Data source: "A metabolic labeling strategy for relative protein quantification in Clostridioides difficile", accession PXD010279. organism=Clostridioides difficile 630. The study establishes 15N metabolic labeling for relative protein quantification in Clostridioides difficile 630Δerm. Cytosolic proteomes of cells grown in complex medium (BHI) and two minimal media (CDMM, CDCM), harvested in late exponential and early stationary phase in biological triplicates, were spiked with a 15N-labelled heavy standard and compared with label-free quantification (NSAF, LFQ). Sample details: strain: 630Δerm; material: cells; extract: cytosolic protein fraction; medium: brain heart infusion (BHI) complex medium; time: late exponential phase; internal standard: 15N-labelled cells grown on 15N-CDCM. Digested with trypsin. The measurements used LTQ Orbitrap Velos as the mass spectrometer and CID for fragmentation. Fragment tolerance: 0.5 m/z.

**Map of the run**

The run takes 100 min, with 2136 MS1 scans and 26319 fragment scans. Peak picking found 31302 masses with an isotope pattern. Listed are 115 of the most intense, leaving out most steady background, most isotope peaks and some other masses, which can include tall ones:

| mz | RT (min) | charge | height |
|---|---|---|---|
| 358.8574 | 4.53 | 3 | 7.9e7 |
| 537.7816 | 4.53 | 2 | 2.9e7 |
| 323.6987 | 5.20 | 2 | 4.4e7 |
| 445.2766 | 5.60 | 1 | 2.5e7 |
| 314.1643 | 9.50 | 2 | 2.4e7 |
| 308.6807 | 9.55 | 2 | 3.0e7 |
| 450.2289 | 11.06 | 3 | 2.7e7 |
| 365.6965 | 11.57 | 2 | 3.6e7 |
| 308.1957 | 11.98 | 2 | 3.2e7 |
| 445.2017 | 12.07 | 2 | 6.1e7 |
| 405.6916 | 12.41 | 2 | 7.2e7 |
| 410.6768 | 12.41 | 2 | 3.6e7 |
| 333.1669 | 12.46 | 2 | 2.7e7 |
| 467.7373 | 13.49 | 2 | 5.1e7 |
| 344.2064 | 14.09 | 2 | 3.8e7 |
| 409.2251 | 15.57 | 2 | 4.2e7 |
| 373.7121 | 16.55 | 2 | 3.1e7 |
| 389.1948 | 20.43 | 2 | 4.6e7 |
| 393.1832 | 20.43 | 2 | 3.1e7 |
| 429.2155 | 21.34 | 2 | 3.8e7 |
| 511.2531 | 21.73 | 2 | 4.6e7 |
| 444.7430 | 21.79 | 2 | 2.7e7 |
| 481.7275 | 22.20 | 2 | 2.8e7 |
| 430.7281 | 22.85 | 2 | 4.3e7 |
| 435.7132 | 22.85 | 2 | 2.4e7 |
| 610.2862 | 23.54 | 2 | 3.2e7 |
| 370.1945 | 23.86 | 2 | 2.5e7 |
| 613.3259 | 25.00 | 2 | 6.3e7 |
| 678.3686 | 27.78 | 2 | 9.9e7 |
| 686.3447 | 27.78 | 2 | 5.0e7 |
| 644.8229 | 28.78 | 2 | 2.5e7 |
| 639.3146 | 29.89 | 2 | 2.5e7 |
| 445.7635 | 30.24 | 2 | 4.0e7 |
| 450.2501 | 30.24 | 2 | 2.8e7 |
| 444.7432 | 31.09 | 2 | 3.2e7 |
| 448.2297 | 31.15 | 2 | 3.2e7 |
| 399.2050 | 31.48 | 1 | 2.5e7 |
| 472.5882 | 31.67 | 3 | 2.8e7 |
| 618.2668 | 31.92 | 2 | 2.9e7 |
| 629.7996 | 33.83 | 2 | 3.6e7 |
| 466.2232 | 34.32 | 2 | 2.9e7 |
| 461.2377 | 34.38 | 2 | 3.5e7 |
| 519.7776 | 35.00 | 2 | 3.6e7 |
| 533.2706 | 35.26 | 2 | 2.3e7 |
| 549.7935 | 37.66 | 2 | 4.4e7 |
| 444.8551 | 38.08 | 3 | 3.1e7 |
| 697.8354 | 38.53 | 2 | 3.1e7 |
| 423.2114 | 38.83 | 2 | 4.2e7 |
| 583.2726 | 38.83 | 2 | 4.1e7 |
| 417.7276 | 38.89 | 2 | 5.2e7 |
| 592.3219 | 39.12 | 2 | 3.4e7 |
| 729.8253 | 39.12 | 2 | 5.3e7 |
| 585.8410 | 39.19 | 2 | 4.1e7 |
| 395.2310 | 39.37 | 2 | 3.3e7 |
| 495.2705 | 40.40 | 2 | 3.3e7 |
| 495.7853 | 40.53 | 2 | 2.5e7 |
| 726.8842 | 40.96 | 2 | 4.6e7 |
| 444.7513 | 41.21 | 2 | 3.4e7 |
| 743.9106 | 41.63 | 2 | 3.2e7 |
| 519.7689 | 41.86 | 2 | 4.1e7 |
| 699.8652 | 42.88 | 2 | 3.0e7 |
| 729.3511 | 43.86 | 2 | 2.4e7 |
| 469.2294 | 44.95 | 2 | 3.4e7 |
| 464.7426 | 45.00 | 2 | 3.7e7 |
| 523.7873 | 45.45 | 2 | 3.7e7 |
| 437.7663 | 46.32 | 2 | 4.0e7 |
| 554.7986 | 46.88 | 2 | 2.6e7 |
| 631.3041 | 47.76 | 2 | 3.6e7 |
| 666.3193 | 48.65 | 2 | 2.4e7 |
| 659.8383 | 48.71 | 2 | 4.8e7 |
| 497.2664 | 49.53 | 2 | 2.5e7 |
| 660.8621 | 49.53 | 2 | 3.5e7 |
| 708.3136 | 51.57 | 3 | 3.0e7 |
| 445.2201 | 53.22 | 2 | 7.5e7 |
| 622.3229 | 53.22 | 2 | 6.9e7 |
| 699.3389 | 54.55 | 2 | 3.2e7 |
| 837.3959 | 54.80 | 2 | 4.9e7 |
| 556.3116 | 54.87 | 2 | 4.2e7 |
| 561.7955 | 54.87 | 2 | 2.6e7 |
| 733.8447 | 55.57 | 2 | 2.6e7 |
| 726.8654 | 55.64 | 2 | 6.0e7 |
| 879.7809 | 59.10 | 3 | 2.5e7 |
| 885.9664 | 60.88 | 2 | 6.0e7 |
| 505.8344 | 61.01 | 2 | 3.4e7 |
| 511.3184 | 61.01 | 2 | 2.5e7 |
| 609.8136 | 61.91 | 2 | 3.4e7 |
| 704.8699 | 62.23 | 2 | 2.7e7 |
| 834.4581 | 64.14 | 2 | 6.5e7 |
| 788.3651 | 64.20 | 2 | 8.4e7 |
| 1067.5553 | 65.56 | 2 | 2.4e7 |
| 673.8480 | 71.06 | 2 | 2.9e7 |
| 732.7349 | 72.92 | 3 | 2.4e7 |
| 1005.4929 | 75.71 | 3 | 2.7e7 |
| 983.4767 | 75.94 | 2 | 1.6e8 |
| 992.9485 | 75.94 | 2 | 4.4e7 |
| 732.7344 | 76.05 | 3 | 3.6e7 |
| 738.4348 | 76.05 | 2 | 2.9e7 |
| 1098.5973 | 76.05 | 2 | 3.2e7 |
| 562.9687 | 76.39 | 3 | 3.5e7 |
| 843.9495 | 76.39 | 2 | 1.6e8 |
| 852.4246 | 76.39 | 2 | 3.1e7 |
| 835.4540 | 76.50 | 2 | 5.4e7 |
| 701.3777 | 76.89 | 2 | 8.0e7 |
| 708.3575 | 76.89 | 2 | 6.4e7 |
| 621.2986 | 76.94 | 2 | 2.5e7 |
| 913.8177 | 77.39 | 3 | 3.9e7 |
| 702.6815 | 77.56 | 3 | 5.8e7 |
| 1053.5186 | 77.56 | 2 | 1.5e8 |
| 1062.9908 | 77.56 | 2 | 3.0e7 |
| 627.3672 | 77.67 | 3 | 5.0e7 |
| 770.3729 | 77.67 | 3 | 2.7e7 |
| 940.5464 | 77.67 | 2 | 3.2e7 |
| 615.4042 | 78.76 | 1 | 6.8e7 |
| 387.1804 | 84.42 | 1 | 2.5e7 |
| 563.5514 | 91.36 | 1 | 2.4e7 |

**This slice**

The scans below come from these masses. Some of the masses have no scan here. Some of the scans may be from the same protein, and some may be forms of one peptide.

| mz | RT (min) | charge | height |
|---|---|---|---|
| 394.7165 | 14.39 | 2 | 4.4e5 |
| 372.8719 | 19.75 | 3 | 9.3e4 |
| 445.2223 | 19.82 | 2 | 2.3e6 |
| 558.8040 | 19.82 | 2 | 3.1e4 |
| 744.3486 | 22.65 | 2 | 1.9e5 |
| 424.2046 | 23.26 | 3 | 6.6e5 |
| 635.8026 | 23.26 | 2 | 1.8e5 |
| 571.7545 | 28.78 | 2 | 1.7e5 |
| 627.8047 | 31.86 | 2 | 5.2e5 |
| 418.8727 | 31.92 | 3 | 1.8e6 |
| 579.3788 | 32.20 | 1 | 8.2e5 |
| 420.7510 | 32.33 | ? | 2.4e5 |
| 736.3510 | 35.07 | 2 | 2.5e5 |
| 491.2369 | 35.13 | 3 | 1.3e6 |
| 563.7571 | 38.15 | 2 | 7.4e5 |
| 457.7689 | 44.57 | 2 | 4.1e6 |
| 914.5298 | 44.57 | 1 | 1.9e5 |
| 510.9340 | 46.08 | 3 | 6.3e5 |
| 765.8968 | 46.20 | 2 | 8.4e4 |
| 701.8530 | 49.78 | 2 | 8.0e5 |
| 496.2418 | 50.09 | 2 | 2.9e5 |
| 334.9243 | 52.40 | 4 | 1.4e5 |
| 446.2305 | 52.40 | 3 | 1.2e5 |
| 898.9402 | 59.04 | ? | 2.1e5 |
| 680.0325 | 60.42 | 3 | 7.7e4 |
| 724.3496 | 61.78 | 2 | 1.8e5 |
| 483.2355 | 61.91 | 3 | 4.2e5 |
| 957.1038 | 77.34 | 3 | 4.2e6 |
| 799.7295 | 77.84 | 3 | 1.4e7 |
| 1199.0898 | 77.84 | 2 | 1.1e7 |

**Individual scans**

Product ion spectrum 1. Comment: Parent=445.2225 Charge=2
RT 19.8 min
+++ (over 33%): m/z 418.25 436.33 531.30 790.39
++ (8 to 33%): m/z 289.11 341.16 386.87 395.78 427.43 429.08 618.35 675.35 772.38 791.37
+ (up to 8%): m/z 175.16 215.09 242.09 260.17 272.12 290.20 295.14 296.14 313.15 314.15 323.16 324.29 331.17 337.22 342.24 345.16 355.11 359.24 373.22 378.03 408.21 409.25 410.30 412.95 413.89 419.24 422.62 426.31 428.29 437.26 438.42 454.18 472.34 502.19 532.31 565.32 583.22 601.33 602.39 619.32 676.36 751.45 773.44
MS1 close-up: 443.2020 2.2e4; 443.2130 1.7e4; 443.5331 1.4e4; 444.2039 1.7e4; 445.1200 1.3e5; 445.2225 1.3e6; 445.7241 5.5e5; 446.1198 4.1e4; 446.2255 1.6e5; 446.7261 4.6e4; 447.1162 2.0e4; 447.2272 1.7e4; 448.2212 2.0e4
Candidates, best first:
- VN[Deamidated]GSLENR, probability 0.99
Matched peaks:
y1	175.16
b2	215.09
y2	289.11
b4-H2O	341.16
b4	359.24
y7-H2O^2	386.87
y7^2	395.78
y3	418.25
y3 iso1	419.24
precursor-H2O^2	436.33
b5-H2O	454.18
b5	472.34
y4	531.30
y4 iso1	532.31
b6-H2O	583.22
y5	618.35
y5 iso1	619.32
y6	675.35
y6 iso1	676.36
y7-H2O	772.38
y7	790.39
y7 iso1	791.37

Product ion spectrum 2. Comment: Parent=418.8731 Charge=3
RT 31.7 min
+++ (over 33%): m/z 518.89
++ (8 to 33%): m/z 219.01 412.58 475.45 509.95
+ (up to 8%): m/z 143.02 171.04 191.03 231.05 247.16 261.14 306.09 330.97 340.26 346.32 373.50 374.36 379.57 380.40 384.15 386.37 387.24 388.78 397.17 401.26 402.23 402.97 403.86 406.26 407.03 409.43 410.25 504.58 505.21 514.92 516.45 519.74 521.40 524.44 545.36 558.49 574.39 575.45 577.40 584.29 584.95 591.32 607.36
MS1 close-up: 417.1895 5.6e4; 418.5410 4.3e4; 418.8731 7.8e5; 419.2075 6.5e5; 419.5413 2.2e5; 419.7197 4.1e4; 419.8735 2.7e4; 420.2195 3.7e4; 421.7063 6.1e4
Candidates, best first:
- SMSPLYDDAKK, probability 0.99
Matched peaks:
a2	191.03
b2	219.01
y8^2	475.45
y9-H2O^2	509.95
y9^2	518.89
y10^2	584.29

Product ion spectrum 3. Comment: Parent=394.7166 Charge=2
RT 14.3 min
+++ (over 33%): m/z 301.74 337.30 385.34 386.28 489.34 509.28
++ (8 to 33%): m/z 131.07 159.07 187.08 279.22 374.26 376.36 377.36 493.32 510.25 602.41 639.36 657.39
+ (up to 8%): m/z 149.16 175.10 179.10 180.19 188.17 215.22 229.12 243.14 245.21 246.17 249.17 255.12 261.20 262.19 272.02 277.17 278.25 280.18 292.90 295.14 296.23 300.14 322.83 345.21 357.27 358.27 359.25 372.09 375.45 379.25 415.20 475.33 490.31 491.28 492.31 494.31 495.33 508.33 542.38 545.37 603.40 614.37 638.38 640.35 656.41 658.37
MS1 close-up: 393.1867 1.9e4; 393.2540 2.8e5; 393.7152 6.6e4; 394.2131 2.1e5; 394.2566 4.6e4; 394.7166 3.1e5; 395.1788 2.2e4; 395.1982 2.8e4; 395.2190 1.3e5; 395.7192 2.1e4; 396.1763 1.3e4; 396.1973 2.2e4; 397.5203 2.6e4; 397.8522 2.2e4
Candidates, best first:
- DALDKAR, probability 0.99
Matched peaks:
a2	159.07
y1	175.10
b2	187.08
y2-NH3	229.12
y2	246.17
b3	300.14
y5^2	301.74
y6^2	337.30
y3	374.26
y3 iso1	375.45
precursor-H2O^2	385.34
b4	415.20
y4	489.34
y4 iso1	490.31
y5	602.41
y5 iso1	603.40
b6	614.37
y6-NH3	656.41

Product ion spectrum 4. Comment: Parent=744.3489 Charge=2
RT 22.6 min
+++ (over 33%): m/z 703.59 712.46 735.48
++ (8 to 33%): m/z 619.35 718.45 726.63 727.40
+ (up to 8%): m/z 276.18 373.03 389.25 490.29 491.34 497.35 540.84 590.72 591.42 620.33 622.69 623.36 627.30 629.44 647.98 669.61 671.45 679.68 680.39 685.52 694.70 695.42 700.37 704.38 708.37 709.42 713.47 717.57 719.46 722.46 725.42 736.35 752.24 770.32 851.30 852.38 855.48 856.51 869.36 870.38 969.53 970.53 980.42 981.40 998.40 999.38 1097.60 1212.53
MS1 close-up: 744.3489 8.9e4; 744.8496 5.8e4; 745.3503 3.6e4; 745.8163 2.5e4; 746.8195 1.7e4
Candidates, best first:
- ENM[Oxidation]QNHVETLTR, probability 0.99
Matched peaks:
y2	276.18
y3	389.25
y4	490.29
y4 iso1	491.34
y5	619.35
y5 iso1	620.33
y6	718.45
y6 iso1	719.46
precursor-H2O^2	735.48
b6	770.32
b7-H2O	851.30
y7	855.48
y7 iso1	856.51
b7	869.36
b7 iso1	870.38
y8	969.53
y8 iso1	970.53
b8	998.40
b8 iso1	999.38
y9	1097.60
b10	1212.53

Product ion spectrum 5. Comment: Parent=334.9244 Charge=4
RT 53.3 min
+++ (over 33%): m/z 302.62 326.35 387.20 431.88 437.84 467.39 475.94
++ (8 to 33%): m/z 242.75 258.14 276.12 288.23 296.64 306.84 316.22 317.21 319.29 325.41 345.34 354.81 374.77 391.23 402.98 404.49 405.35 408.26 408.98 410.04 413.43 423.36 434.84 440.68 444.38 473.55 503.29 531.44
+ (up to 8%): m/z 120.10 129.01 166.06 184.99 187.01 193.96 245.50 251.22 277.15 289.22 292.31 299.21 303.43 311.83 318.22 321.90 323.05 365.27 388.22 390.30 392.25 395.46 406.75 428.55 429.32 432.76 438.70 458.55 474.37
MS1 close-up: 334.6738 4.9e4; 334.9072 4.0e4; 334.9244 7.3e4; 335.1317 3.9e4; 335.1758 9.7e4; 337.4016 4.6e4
Candidates, best first:
- LHNFVHGGAQEK, probability 0.99
Matched peaks:
imm F	120.10
b2	251.22
y2	276.12
b10^3 or y7-H2O^2	354.81
b3	365.27
b6^2	374.77
y8^2	413.43
b8^2	431.88
b9^2	467.39
b10^2	531.44

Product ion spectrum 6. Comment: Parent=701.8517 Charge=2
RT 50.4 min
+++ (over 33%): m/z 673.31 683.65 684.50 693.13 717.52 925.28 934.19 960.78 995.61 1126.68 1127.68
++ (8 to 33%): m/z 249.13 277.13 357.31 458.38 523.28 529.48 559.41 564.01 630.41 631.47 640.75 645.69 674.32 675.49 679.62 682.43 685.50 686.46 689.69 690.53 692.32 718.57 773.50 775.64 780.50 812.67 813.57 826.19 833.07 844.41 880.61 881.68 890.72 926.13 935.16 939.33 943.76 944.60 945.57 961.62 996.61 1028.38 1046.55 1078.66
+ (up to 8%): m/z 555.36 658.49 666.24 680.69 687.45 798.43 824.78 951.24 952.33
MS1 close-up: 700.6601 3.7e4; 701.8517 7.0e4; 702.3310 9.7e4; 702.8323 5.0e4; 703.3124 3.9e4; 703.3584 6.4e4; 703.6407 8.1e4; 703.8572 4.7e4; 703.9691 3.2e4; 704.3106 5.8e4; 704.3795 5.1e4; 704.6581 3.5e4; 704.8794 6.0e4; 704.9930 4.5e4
Candidates, best first:
- LYMDYSATTPIK, probability 0.99
Matched peaks:
b2	277.13
y3	357.31
y4	458.38
b4	523.28
y5	559.41
y10^2	564.01
y6	630.41
y6 iso1	631.47
y11^2	645.69
a5	658.49
b5	686.46
b5 iso1	687.45
precursor-H2O^2	693.13
y7	717.52
y7 iso1	718.57
b6	773.50
b7	844.41
y8	880.61
y8 iso1	881.68
b8	945.57
y9	995.61
y9 iso1	996.61
b9	1046.55
y10	1126.68
y10 iso1	1127.68

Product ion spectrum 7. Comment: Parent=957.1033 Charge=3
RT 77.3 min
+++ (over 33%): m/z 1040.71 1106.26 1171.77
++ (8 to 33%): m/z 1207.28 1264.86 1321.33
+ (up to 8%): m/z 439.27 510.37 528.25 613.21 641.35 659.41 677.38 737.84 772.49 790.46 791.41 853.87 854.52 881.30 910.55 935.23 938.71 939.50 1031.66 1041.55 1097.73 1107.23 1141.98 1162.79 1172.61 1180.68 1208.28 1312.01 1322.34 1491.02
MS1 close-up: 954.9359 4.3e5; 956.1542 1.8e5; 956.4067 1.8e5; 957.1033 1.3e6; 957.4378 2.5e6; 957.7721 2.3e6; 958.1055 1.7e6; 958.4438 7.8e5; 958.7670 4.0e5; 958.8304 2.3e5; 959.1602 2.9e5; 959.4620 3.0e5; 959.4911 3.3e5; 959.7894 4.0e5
Candidates, best first:
- EVLDAMMPYLTDYFGNASSFHTFGR, probability 0.90
Matched peaks:
b4-H2O	439.27
b5-H2O	510.37
b6-H2O	641.35
b6	659.41
b7	790.46
b7 iso1	791.41
y15^2	853.87
y23^3	881.30
y18-H2O^2	1031.66
y18^2	1040.71
y19^2	1106.26
y20^2	1171.77
y21^2	1207.28
y22^2 or b11	1264.86
y23^2	1321.33

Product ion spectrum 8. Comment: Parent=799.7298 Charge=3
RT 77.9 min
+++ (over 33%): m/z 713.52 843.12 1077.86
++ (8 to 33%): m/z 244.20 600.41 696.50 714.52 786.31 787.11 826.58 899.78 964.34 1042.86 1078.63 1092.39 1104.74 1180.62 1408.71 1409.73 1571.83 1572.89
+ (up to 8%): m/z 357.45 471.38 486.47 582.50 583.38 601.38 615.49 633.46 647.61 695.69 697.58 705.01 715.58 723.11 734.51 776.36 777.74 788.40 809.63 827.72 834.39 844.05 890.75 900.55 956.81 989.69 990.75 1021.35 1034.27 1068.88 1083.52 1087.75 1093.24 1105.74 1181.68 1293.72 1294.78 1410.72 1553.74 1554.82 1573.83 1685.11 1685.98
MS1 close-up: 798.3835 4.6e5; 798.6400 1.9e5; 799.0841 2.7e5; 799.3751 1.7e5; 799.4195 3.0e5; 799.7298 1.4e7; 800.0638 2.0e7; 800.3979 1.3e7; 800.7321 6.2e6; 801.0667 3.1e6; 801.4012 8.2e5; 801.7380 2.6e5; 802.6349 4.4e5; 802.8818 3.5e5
Candidates, best first:
- LTVGDFTTDDDIDYILENLPK, probability 0.99
Matched peaks:
y2	244.20
y4	471.38
b5	486.47
y5-NH3	583.38
y5	600.41
y5 iso1	601.38
b6-H2O	615.49
b6	633.46
b12^2	647.61
y6-NH3	696.50
y6-NH3 iso1	697.58
b13^2	705.01
y6	713.52
y6 iso1	714.52
b7	734.51
b14^2	786.31
y7-NH3	809.63
y7	826.58
y7 iso1	827.72
b15^2	843.12
b16^2	899.78
y16^2	956.81
b17^2	964.34
y8	989.69
y8 iso1	990.75
y18^2	1042.86
b19^2	1077.86
y9-NH3	1087.75
y19^2	1092.39
y9	1104.74
y9 iso1	1105.74
b11	1180.62
b11 iso1	1181.68
b12	1293.72
b12 iso1	1294.78
b13	1408.71
b13 iso1	1409.73
b14-H2O	1553.74
b14-H2O iso1	1554.82
b14	1571.83
b14 iso1	1572.89

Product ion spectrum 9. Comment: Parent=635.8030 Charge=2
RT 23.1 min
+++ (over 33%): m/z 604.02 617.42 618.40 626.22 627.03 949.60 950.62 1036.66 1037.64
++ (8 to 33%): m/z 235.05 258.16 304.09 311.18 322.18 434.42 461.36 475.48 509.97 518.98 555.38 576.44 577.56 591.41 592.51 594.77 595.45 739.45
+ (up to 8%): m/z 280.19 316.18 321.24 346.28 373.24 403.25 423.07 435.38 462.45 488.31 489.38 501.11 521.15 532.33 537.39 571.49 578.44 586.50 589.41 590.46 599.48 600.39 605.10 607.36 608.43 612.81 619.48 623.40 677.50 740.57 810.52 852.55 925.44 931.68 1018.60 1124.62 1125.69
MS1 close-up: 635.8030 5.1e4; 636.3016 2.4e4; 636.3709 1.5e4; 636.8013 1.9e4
Against scan 2, this peptide measures about 15.99 Da heavier. The peaks in common include that scan's y8^2 and y9^2. Shifted by that mass: that scan's b2 to 235.05.
Candidates, best first:
- SM[Oxidation]SPLYDDAKK, probability 0.99
Matched peaks:
b2	235.05
y2-NH3	258.16
b3-H2O	304.09
b3	322.18
y3	346.28
y4	461.36
y4 iso1	462.45
y8^2	475.48
y9-H2O^2	509.97
y9^2	518.98
b5	532.33
y5	576.44
precursor-H2O^2	627.03
b6-H2O	677.50
y6	739.45
y6 iso1	740.57
b7	810.52
y7	852.55
b8	925.44
y8	949.60
y8 iso1	950.62
y9-H2O	1018.60
y9	1036.66
y9 iso1	1037.64
b10	1124.62
b10 iso1	1125.69

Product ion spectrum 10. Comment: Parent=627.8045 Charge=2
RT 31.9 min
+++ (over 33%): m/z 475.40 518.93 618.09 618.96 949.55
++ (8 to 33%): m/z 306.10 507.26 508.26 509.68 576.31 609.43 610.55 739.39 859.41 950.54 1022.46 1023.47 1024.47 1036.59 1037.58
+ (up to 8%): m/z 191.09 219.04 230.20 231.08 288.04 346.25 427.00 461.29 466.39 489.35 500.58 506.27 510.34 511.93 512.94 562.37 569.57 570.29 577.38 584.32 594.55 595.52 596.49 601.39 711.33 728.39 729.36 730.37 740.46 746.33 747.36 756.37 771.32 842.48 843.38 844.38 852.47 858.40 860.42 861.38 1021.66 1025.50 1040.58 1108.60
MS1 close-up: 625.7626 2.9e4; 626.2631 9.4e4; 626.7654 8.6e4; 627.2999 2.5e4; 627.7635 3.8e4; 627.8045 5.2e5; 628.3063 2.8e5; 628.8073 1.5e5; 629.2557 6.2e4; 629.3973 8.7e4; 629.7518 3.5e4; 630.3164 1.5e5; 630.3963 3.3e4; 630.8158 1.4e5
The same neutral mass as scan 2, at another charge and at about the same time. The peaks in common include that scan's b2, y8^2, y9^2 and y10^2.
Candidates, best first:
- SMSPLYDDAKK, probability 0.99
Matched peaks:
a2	191.09
b2	219.04
b3-H2O	288.04
b3	306.10
y3	346.25
y4	461.29
y8^2	475.40
y9^2	518.93
y5	576.31
y5 iso1	577.38
y10^2	584.32
precursor-H2O^2	618.96
y6	739.39
y6 iso1	740.46
y7	852.47
y8	949.55
y8 iso1	950.54
y9	1036.59
y9 iso1	1037.58
b10	1108.60

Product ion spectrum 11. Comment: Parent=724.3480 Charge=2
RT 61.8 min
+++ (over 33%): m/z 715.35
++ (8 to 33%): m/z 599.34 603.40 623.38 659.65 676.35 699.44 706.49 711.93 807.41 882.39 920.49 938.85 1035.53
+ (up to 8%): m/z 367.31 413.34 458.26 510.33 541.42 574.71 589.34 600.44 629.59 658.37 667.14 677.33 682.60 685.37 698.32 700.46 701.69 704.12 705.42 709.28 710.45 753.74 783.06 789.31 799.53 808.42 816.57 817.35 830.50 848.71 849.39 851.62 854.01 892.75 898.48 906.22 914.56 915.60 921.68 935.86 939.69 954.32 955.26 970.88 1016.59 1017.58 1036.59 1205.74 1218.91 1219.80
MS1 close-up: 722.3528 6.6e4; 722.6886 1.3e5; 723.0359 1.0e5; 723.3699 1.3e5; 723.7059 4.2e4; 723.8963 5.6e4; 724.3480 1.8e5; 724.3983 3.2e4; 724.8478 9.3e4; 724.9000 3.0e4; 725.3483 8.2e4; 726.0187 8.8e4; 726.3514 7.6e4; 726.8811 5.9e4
Candidates, best first:
- ELGIDLMSMSSHK, probability 0.99
Matched peaks:
b4	413.34
y4	458.26
b5-H2O	510.33
y5	589.34
y11^2	603.40
b6-H2O	623.38
y6-H2O	658.37
y6	676.35
y6 iso1	677.33
precursor-H2O^2	715.35
y7-H2O	789.31
y7	807.41
y7 iso1	808.42
y8	920.49
y8 iso1	921.68
y9	1035.53
y9 iso1	1036.59
y11	1205.74

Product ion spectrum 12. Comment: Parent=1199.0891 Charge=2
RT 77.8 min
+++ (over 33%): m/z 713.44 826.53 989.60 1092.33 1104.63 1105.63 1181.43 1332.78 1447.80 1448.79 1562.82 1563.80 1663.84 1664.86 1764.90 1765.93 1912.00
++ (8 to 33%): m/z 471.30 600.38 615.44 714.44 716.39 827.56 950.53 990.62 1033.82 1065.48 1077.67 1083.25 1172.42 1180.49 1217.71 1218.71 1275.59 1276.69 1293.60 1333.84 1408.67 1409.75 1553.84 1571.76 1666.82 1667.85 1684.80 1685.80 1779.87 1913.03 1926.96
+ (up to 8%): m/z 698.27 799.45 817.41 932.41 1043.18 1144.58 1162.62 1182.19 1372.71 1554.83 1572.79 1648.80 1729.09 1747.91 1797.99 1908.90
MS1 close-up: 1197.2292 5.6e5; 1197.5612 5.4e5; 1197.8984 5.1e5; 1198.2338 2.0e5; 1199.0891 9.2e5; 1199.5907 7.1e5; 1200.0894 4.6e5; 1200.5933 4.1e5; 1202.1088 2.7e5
The same neutral mass as scan 8, at another charge and at about the same time. Recurring here: that scan's b14, y4, y5, y6, y7, y8, y9 and y19^2.
Candidates, best first:
- LTVGDFTTDDDIDYILENLPK, probability 0.99
Matched peaks:
y4	471.30
y5	600.38
b6-H2O	615.44
y6	713.44
y6 iso1	714.44
b7-H2O	716.39
b8-H2O	817.41
y7	826.53
y7 iso1	827.56
b9-H2O	932.41
b9	950.53
y8	989.60
y8 iso1	990.62
b10	1065.48
y19-H2O^2	1083.25
y19^2	1092.33
y9	1104.63
y9 iso1	1105.63
b11-H2O	1162.62
b11	1180.49
y10	1217.71
y10 iso1	1218.71
b12-H2O	1275.59
b12-H2O iso1	1276.69
b12	1293.60
y11	1332.78
y11 iso1	1333.84
b13	1408.67
b13 iso1	1409.75
y12	1447.80
y12 iso1	1448.79
b14-H2O	1553.84
b14-H2O iso1	1554.83
y13	1562.82
y13 iso1	1563.80
b14	1571.76
b14 iso1	1572.79
y14	1663.84
y14 iso1	1664.86
b15-H2O	1666.82
b15-H2O iso1	1667.85
b15	1684.80
b15 iso1	1685.80
y15-NH3	1747.91
y15	1764.90
y15 iso1	1765.93
b16-H2O	1779.87
b16	1797.99
b17-H2O	1908.90
y16	1912.00
y16 iso1	1913.03
b17	1926.96

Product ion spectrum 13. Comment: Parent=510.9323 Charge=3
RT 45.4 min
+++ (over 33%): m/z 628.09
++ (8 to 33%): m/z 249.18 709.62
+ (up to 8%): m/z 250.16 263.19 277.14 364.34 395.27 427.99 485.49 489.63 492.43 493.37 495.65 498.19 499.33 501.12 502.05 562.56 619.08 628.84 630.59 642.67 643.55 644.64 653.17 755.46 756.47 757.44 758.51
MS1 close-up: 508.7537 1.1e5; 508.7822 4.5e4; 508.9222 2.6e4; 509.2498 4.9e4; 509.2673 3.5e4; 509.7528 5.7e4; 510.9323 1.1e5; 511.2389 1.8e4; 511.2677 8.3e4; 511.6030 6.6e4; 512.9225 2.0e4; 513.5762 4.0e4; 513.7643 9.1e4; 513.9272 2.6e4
Relative to scan 6, this peptide measures about 128.09 Da heavier. The peaks in common include scan 6's b2. Shifted by that mass, divided by the ion's charge: that scan's y10^2 to 628.09 (y11^2 here), y11^2 to 709.62 (y12^2 here).
Candidates, best first:
- LYMDYSATTPIKK, probability 0.90
Matched peaks:
a2	249.18
b2	277.14
y10^2	562.56
y11^2	628.09
b11^2	628.84
y12^2	709.62

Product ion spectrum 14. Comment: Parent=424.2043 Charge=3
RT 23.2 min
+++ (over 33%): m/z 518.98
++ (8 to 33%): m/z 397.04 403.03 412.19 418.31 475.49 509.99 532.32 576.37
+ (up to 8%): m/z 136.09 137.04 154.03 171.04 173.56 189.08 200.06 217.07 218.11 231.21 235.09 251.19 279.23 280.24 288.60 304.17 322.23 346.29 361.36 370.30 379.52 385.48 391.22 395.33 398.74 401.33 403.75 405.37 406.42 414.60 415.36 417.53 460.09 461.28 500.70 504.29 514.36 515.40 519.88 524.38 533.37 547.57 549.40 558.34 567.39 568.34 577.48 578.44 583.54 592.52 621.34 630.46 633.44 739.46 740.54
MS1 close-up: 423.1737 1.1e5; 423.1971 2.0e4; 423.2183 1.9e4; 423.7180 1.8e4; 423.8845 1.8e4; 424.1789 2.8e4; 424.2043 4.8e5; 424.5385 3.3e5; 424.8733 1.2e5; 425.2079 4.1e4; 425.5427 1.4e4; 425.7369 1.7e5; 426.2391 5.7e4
Same neutral mass as scan 9, in a different charge state and at about the same time. Recurring here: that scan's b2, b3, b5, y4, y5, y6, y8^2 and y9^2.
Candidates, best first:
- SM[Oxidation]SPLYDDAKK, probability 0.99
Matched peaks:
imm Y	136.09
y4^2	231.21
b2	235.09
b3	322.23
y6^2	370.30
b7-H2O^2	397.04
y4	461.28
y8^2	475.49
y9-H2O^2	509.99
y9^2	518.98
b5	532.32
b5 iso1	533.37
y5	576.37
y5 iso1	577.48
y10^2	592.52
y6	739.46
y6 iso1	740.54

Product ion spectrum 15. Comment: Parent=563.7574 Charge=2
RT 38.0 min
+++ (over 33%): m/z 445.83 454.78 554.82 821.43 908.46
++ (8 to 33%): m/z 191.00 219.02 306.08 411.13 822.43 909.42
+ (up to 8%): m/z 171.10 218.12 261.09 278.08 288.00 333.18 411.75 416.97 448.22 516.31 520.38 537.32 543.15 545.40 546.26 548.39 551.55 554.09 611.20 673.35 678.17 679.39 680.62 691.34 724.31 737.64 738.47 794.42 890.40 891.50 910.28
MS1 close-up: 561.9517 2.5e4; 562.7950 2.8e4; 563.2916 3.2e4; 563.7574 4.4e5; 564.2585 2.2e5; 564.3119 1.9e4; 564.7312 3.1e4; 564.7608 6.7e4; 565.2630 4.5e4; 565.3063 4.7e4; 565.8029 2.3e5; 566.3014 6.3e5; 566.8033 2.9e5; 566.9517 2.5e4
Against scan 10, the neutral mass is about 128.09 Da lighter. Recurring here: that scan's b2 and b3. Shifted by that mass: that scan's y3 to 218.12 (y2 here), y4 to 333.18 (y3 here), y5 to 448.22 (y4 here), y6 to 611.20 (y5 here), y7 to 724.31 (y6 here).
Candidates, best first:
- SMSPLYDDAK, probability 0.99
Matched peaks:
a2	191.00
y2	218.12
b2	219.02
b3	306.08
y3	333.18
y7^2	411.13
y8-H2O^2	445.83
y4	448.22
y8^2	454.78
precursor-H2O^2	554.82
y5	611.20
b6	679.39
y6	724.31
y7	821.43
y7 iso1	822.43
y8-H2O	890.40
y8	908.46
b8	909.42
b8 iso1	910.28

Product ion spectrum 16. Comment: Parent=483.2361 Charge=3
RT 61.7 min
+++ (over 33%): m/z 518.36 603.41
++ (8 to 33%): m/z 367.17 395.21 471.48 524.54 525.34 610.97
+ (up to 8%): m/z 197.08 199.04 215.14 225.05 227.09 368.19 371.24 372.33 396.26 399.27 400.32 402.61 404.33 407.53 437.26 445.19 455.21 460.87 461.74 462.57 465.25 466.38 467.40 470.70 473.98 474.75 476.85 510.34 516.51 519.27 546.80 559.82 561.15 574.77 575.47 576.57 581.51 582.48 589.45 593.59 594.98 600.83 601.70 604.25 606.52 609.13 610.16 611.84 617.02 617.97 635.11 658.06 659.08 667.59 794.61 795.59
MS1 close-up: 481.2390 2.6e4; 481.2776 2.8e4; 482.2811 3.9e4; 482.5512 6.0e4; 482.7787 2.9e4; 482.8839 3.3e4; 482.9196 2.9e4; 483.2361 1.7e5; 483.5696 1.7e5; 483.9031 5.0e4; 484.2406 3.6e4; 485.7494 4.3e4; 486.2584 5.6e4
Candidates, best first:
- ELGIDLMSMSSHK, probability 0.99
Matched peaks:
b2-H2O	225.05
y3	371.24
b4-H2O or y7-H2O^2	395.21
y7^2	404.33
y8^2	460.87
y9^2	518.36
y10^2	574.77
y11^2	603.41

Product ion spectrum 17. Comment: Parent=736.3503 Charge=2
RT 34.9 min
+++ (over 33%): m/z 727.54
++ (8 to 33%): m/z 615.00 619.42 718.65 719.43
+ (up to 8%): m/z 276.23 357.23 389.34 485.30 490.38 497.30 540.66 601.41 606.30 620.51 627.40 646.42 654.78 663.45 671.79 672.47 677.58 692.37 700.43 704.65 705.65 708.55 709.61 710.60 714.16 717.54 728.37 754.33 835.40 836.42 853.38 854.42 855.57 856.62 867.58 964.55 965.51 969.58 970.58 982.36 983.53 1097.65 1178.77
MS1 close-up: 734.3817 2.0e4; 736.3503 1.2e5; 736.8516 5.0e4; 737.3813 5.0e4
Relative to scan 4, this peptide measures about 16.00 Da lighter. The peaks in common include that scan's y2, y3, y4, y5, y6, y7, y8 and y9. Moved by the same mass: that scan's b6 to 754.33, b7 to 853.38, b8 to 982.36.
Candidates, best first:
- ENMQNHVETLTR, probability 0.99
Matched peaks:
y2	276.23
y3	389.34
y4	490.38
y10^2	615.00
y5	619.42
y5 iso1	620.51
y6	718.65
precursor-H2O^2	727.54
b6	754.33
b7-H2O	835.40
b7	853.38
b7 iso1	854.42
y7	855.57
y7 iso1	856.62
y8	969.58
y8 iso1	970.58
b8	982.36
b8 iso1	983.53
y9	1097.65

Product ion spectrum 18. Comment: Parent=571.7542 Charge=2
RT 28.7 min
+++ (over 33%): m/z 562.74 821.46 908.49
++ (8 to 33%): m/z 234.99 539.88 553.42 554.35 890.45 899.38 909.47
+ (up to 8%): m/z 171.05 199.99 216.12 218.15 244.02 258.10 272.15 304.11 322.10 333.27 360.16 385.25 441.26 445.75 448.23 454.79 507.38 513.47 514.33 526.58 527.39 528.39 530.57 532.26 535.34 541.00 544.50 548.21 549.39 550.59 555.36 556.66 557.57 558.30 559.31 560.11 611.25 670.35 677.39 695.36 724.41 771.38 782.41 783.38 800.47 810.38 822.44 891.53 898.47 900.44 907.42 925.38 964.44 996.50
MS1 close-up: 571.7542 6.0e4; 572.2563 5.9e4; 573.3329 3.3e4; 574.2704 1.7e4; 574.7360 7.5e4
Compared with scan 15, the neutral mass is about 15.99 Da heavier. Shared peaks include that scan's y2, y3, y4, y5, y6, y7 and y8. Moved by the same mass: scan 15's b2 to 234.99, b3 to 322.10, b6 to 695.36, b8 to 925.38.
Candidates, best first:
- SM[Oxidation]SPLYDDAK, probability 0.99
Matched peaks:
y2	218.15
b2	234.99
b3-H2O	304.11
b3	322.10
y3	333.27
y4	448.23
b5	532.26
precursor-H2O^2	562.74
y5	611.25
b6-H2O	677.39
b6	695.36
y6	724.41
b7	810.38
y7	821.46
y7 iso1	822.44
y8-H2O	890.45
y8-H2O iso1	891.53
b8-H2O	907.42
y8	908.49
y8 iso1	909.47
b8	925.38
b9	996.50

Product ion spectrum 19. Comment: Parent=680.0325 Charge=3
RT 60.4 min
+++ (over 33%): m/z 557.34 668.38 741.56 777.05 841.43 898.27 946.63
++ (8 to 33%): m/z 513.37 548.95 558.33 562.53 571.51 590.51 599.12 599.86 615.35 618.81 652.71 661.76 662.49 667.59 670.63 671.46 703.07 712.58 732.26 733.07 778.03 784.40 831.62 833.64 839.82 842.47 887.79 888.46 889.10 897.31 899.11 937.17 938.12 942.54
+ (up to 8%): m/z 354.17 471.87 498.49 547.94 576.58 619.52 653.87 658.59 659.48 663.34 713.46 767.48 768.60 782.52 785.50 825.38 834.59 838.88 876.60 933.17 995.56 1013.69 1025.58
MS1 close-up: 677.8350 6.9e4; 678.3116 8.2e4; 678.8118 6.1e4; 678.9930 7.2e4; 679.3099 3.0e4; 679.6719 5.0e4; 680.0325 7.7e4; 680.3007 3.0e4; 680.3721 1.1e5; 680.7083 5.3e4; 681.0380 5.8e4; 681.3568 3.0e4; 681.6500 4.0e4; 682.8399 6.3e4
Candidates, best first:
- ILFHTDAVQATGNIPVDVK, probability 0.90
Matched peaks:
y9^2	471.87
b9^2	513.37
b10^2	548.95
y5	557.34
y5 iso1	558.33
y11^2	571.51
b11-H2O^2	590.51
b12-H2O^2	618.81
b14^2	741.56
y7-NH3	767.48
y7	784.40
y7 iso1	785.50
y8	841.43
y8 iso1	842.47
b17^2 or b8	897.31
y9	942.54
b18^2	946.63
y10-H2O	995.56
b9	1025.58

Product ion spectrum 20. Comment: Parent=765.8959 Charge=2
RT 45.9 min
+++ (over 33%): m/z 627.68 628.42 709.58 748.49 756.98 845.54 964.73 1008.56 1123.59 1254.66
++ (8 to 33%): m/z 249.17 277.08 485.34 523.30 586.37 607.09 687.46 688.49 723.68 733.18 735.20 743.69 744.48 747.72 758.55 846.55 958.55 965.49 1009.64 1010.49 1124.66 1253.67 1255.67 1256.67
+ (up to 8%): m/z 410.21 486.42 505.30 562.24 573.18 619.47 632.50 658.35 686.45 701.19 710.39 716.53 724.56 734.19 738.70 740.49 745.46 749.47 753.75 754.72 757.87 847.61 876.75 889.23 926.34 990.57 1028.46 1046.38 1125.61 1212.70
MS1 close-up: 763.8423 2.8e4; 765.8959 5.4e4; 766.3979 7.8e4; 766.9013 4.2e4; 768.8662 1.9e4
Same neutral mass as scan 13, in a different charge state. The peaks in common include scan 13's b2, y10^2, y11^2 and y12^2.
Candidates, best first:
- LYMDYSATTPIKK, probability 0.99
Matched peaks:
a2	249.17
b2	277.08
y4	485.34
y4 iso1	486.42
b4-H2O	505.30
b4	523.30
y10^2	562.24
y5	586.37
y11^2	627.68
a5	658.35
b5	686.45
y6	687.46
y6 iso1	688.49
y12^2	709.58
y7-H2O	740.49
precursor-H2O^2	756.98
y7	758.55
y8	845.54
y8 iso1	846.55
y9-H2O	990.57
y9	1008.56
y9 iso1	1009.64
b9-H2O	1028.46
b9	1046.38
y10	1123.59
y10 iso1	1124.66
y11	1254.66
y11 iso1	1255.67

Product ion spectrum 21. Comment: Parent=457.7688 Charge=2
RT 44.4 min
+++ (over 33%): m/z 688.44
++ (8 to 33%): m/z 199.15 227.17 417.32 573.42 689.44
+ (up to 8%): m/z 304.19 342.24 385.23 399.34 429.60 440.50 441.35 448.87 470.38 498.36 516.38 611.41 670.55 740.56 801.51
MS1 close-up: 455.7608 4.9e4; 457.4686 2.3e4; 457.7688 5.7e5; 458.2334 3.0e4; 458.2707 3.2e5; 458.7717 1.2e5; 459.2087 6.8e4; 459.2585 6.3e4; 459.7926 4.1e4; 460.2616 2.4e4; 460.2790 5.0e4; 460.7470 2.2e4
Candidates, best first:
- LIDGVLER, probability 0.99
Matched peaks:
a2	199.15
b2	227.17
y2	304.19
b3	342.24
y3	417.32
precursor-H2O^2	448.87
y4	516.38
y5	573.42
b6	611.41
y6	688.44
y6 iso1	689.44
b7	740.56
y7	801.51

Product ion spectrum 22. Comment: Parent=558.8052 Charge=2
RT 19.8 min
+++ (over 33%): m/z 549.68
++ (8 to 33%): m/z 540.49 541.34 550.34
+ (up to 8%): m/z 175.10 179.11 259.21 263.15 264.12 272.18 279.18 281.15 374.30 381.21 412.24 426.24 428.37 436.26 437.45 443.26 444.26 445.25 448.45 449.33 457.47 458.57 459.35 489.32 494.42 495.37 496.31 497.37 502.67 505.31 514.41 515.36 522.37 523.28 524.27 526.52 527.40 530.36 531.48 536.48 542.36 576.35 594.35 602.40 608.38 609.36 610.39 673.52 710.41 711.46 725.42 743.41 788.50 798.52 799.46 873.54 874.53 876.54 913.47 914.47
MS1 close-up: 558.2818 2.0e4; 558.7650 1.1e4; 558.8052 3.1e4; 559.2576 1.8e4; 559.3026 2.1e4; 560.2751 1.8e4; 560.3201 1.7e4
Compared with scan 3, the neutral mass is about 328.18 Da heavier. Shared peaks include scan 3's y1 and y3. Moved by the same mass: scan 3's b2 to 515.36 (b5 here), b4 to 743.41 (b7 here).
Candidates, best first:
- EAKDALDKAR, probability 0.99
Matched peaks:
y1	175.10
y3	374.30
b4-H2O	426.24
y9^2	494.42
b5-H2O	497.37
b5	515.36
precursor-H2O^2	549.68
y6	673.52
b7-H2O	725.42
b7	743.41
y7	788.50

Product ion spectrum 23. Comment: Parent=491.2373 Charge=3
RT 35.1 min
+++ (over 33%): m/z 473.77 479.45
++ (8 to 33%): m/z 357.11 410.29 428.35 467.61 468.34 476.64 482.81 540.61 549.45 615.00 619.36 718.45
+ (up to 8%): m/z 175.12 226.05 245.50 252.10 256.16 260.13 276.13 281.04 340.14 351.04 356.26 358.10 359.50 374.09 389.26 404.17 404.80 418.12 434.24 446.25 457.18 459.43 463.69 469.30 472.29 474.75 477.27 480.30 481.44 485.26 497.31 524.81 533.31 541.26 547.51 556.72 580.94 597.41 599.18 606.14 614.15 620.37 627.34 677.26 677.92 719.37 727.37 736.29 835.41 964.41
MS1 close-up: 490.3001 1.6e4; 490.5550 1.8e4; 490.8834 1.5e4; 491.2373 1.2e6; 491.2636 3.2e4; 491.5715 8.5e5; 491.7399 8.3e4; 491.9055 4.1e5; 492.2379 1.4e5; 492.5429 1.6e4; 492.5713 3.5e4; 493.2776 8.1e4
Same neutral mass as scan 17, at another charge and at about the same time. Recurring here: that scan's y2, y3, y5, y6 and y10^2.
Candidates, best first:
- ENMQNHVETLTR, probability 0.99
Matched peaks:
y2	276.13
b3-H2O	357.11
b3-H2O iso1	358.10
y3	389.26
y10^3	410.29
y7^2	428.35
y4-H2O	472.29
y8-H2O^2 or y8-NH3^2	476.64
b8-H2O^2	482.81
y9-H2O^2 or y9-NH3^2	540.61
y9^2	549.45
y10^2	615.00
y5	619.36
y5 iso1	620.37
y6	718.45
y6 iso1	719.37

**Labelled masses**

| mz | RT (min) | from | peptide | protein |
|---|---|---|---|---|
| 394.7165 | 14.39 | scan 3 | DALDKAR | iscS2 |
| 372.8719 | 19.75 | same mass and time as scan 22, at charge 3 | EAKDALDKAR | iscS2 |
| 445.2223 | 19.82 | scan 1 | VN[Deamidated]GSLENR | iscS2 |
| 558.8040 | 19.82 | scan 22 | EAKDALDKAR | iscS2 |
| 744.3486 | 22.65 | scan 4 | ENM[Oxidation]QNHVETLTR | iscS2 |
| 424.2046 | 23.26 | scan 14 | SM[Oxidation]SPLYDDAKK | iscS2 |
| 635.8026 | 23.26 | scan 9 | SM[Oxidation]SPLYDDAKK | iscS2 |
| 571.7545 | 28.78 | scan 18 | SM[Oxidation]SPLYDDAK | iscS2 |
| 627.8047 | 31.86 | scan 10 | SMSPLYDDAKK | iscS2 |
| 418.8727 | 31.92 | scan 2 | SMSPLYDDAKK | iscS2 |
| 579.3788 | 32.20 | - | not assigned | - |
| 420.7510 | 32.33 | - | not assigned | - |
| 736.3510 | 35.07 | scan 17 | ENMQNHVETLTR | iscS2 |
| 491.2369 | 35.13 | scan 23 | ENMQNHVETLTR | iscS2 |
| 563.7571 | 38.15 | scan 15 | SMSPLYDDAK | iscS2 |
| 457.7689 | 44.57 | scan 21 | LIDGVLER | iscS2 |
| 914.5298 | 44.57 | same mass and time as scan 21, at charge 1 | LIDGVLER | iscS2 |
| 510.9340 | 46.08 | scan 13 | LYMDYSATTPIKK | iscS2 |
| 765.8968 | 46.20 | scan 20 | LYMDYSATTPIKK | iscS2 |
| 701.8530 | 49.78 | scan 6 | LYMDYSATTPIK | iscS2 |
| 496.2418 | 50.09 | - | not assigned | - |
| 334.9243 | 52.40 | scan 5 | LHNFVHGGAQEK | iscS2 |
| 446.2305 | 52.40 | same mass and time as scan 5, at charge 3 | LHNFVHGGAQEK | iscS2 |
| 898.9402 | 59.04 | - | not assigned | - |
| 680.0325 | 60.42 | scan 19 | ILFHTDAVQATGNIPVDVK | iscS2 |
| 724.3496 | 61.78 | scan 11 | ELGIDLMSMSSHK | iscS2 |
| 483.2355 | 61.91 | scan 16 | ELGIDLMSMSSHK | iscS2 |
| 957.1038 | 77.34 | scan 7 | EVLDAMMPYLTDYFGNASSFHTFGR | iscS2 |
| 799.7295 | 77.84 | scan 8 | LTVGDFTTDDDIDYILENLPK | iscS2 |
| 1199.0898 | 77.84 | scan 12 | LTVGDFTTDDDIDYILENLPK | iscS2 |

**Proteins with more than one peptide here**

- Scans 1, 2, 3, 4, 5, 6, 7, 8, 9, 10, 11, 12, 13, 14, 15, 16, 17, 18, 19, 20, 21, 22 and 23: 14 peptides of Cysteine desulfurase IscS (iscS2, Q18BE4). These scans cover residues 6-53, 174-205, 223-234, 258-269, 274-281, 287-294, 355-375 and 382-392 of its 397 residues.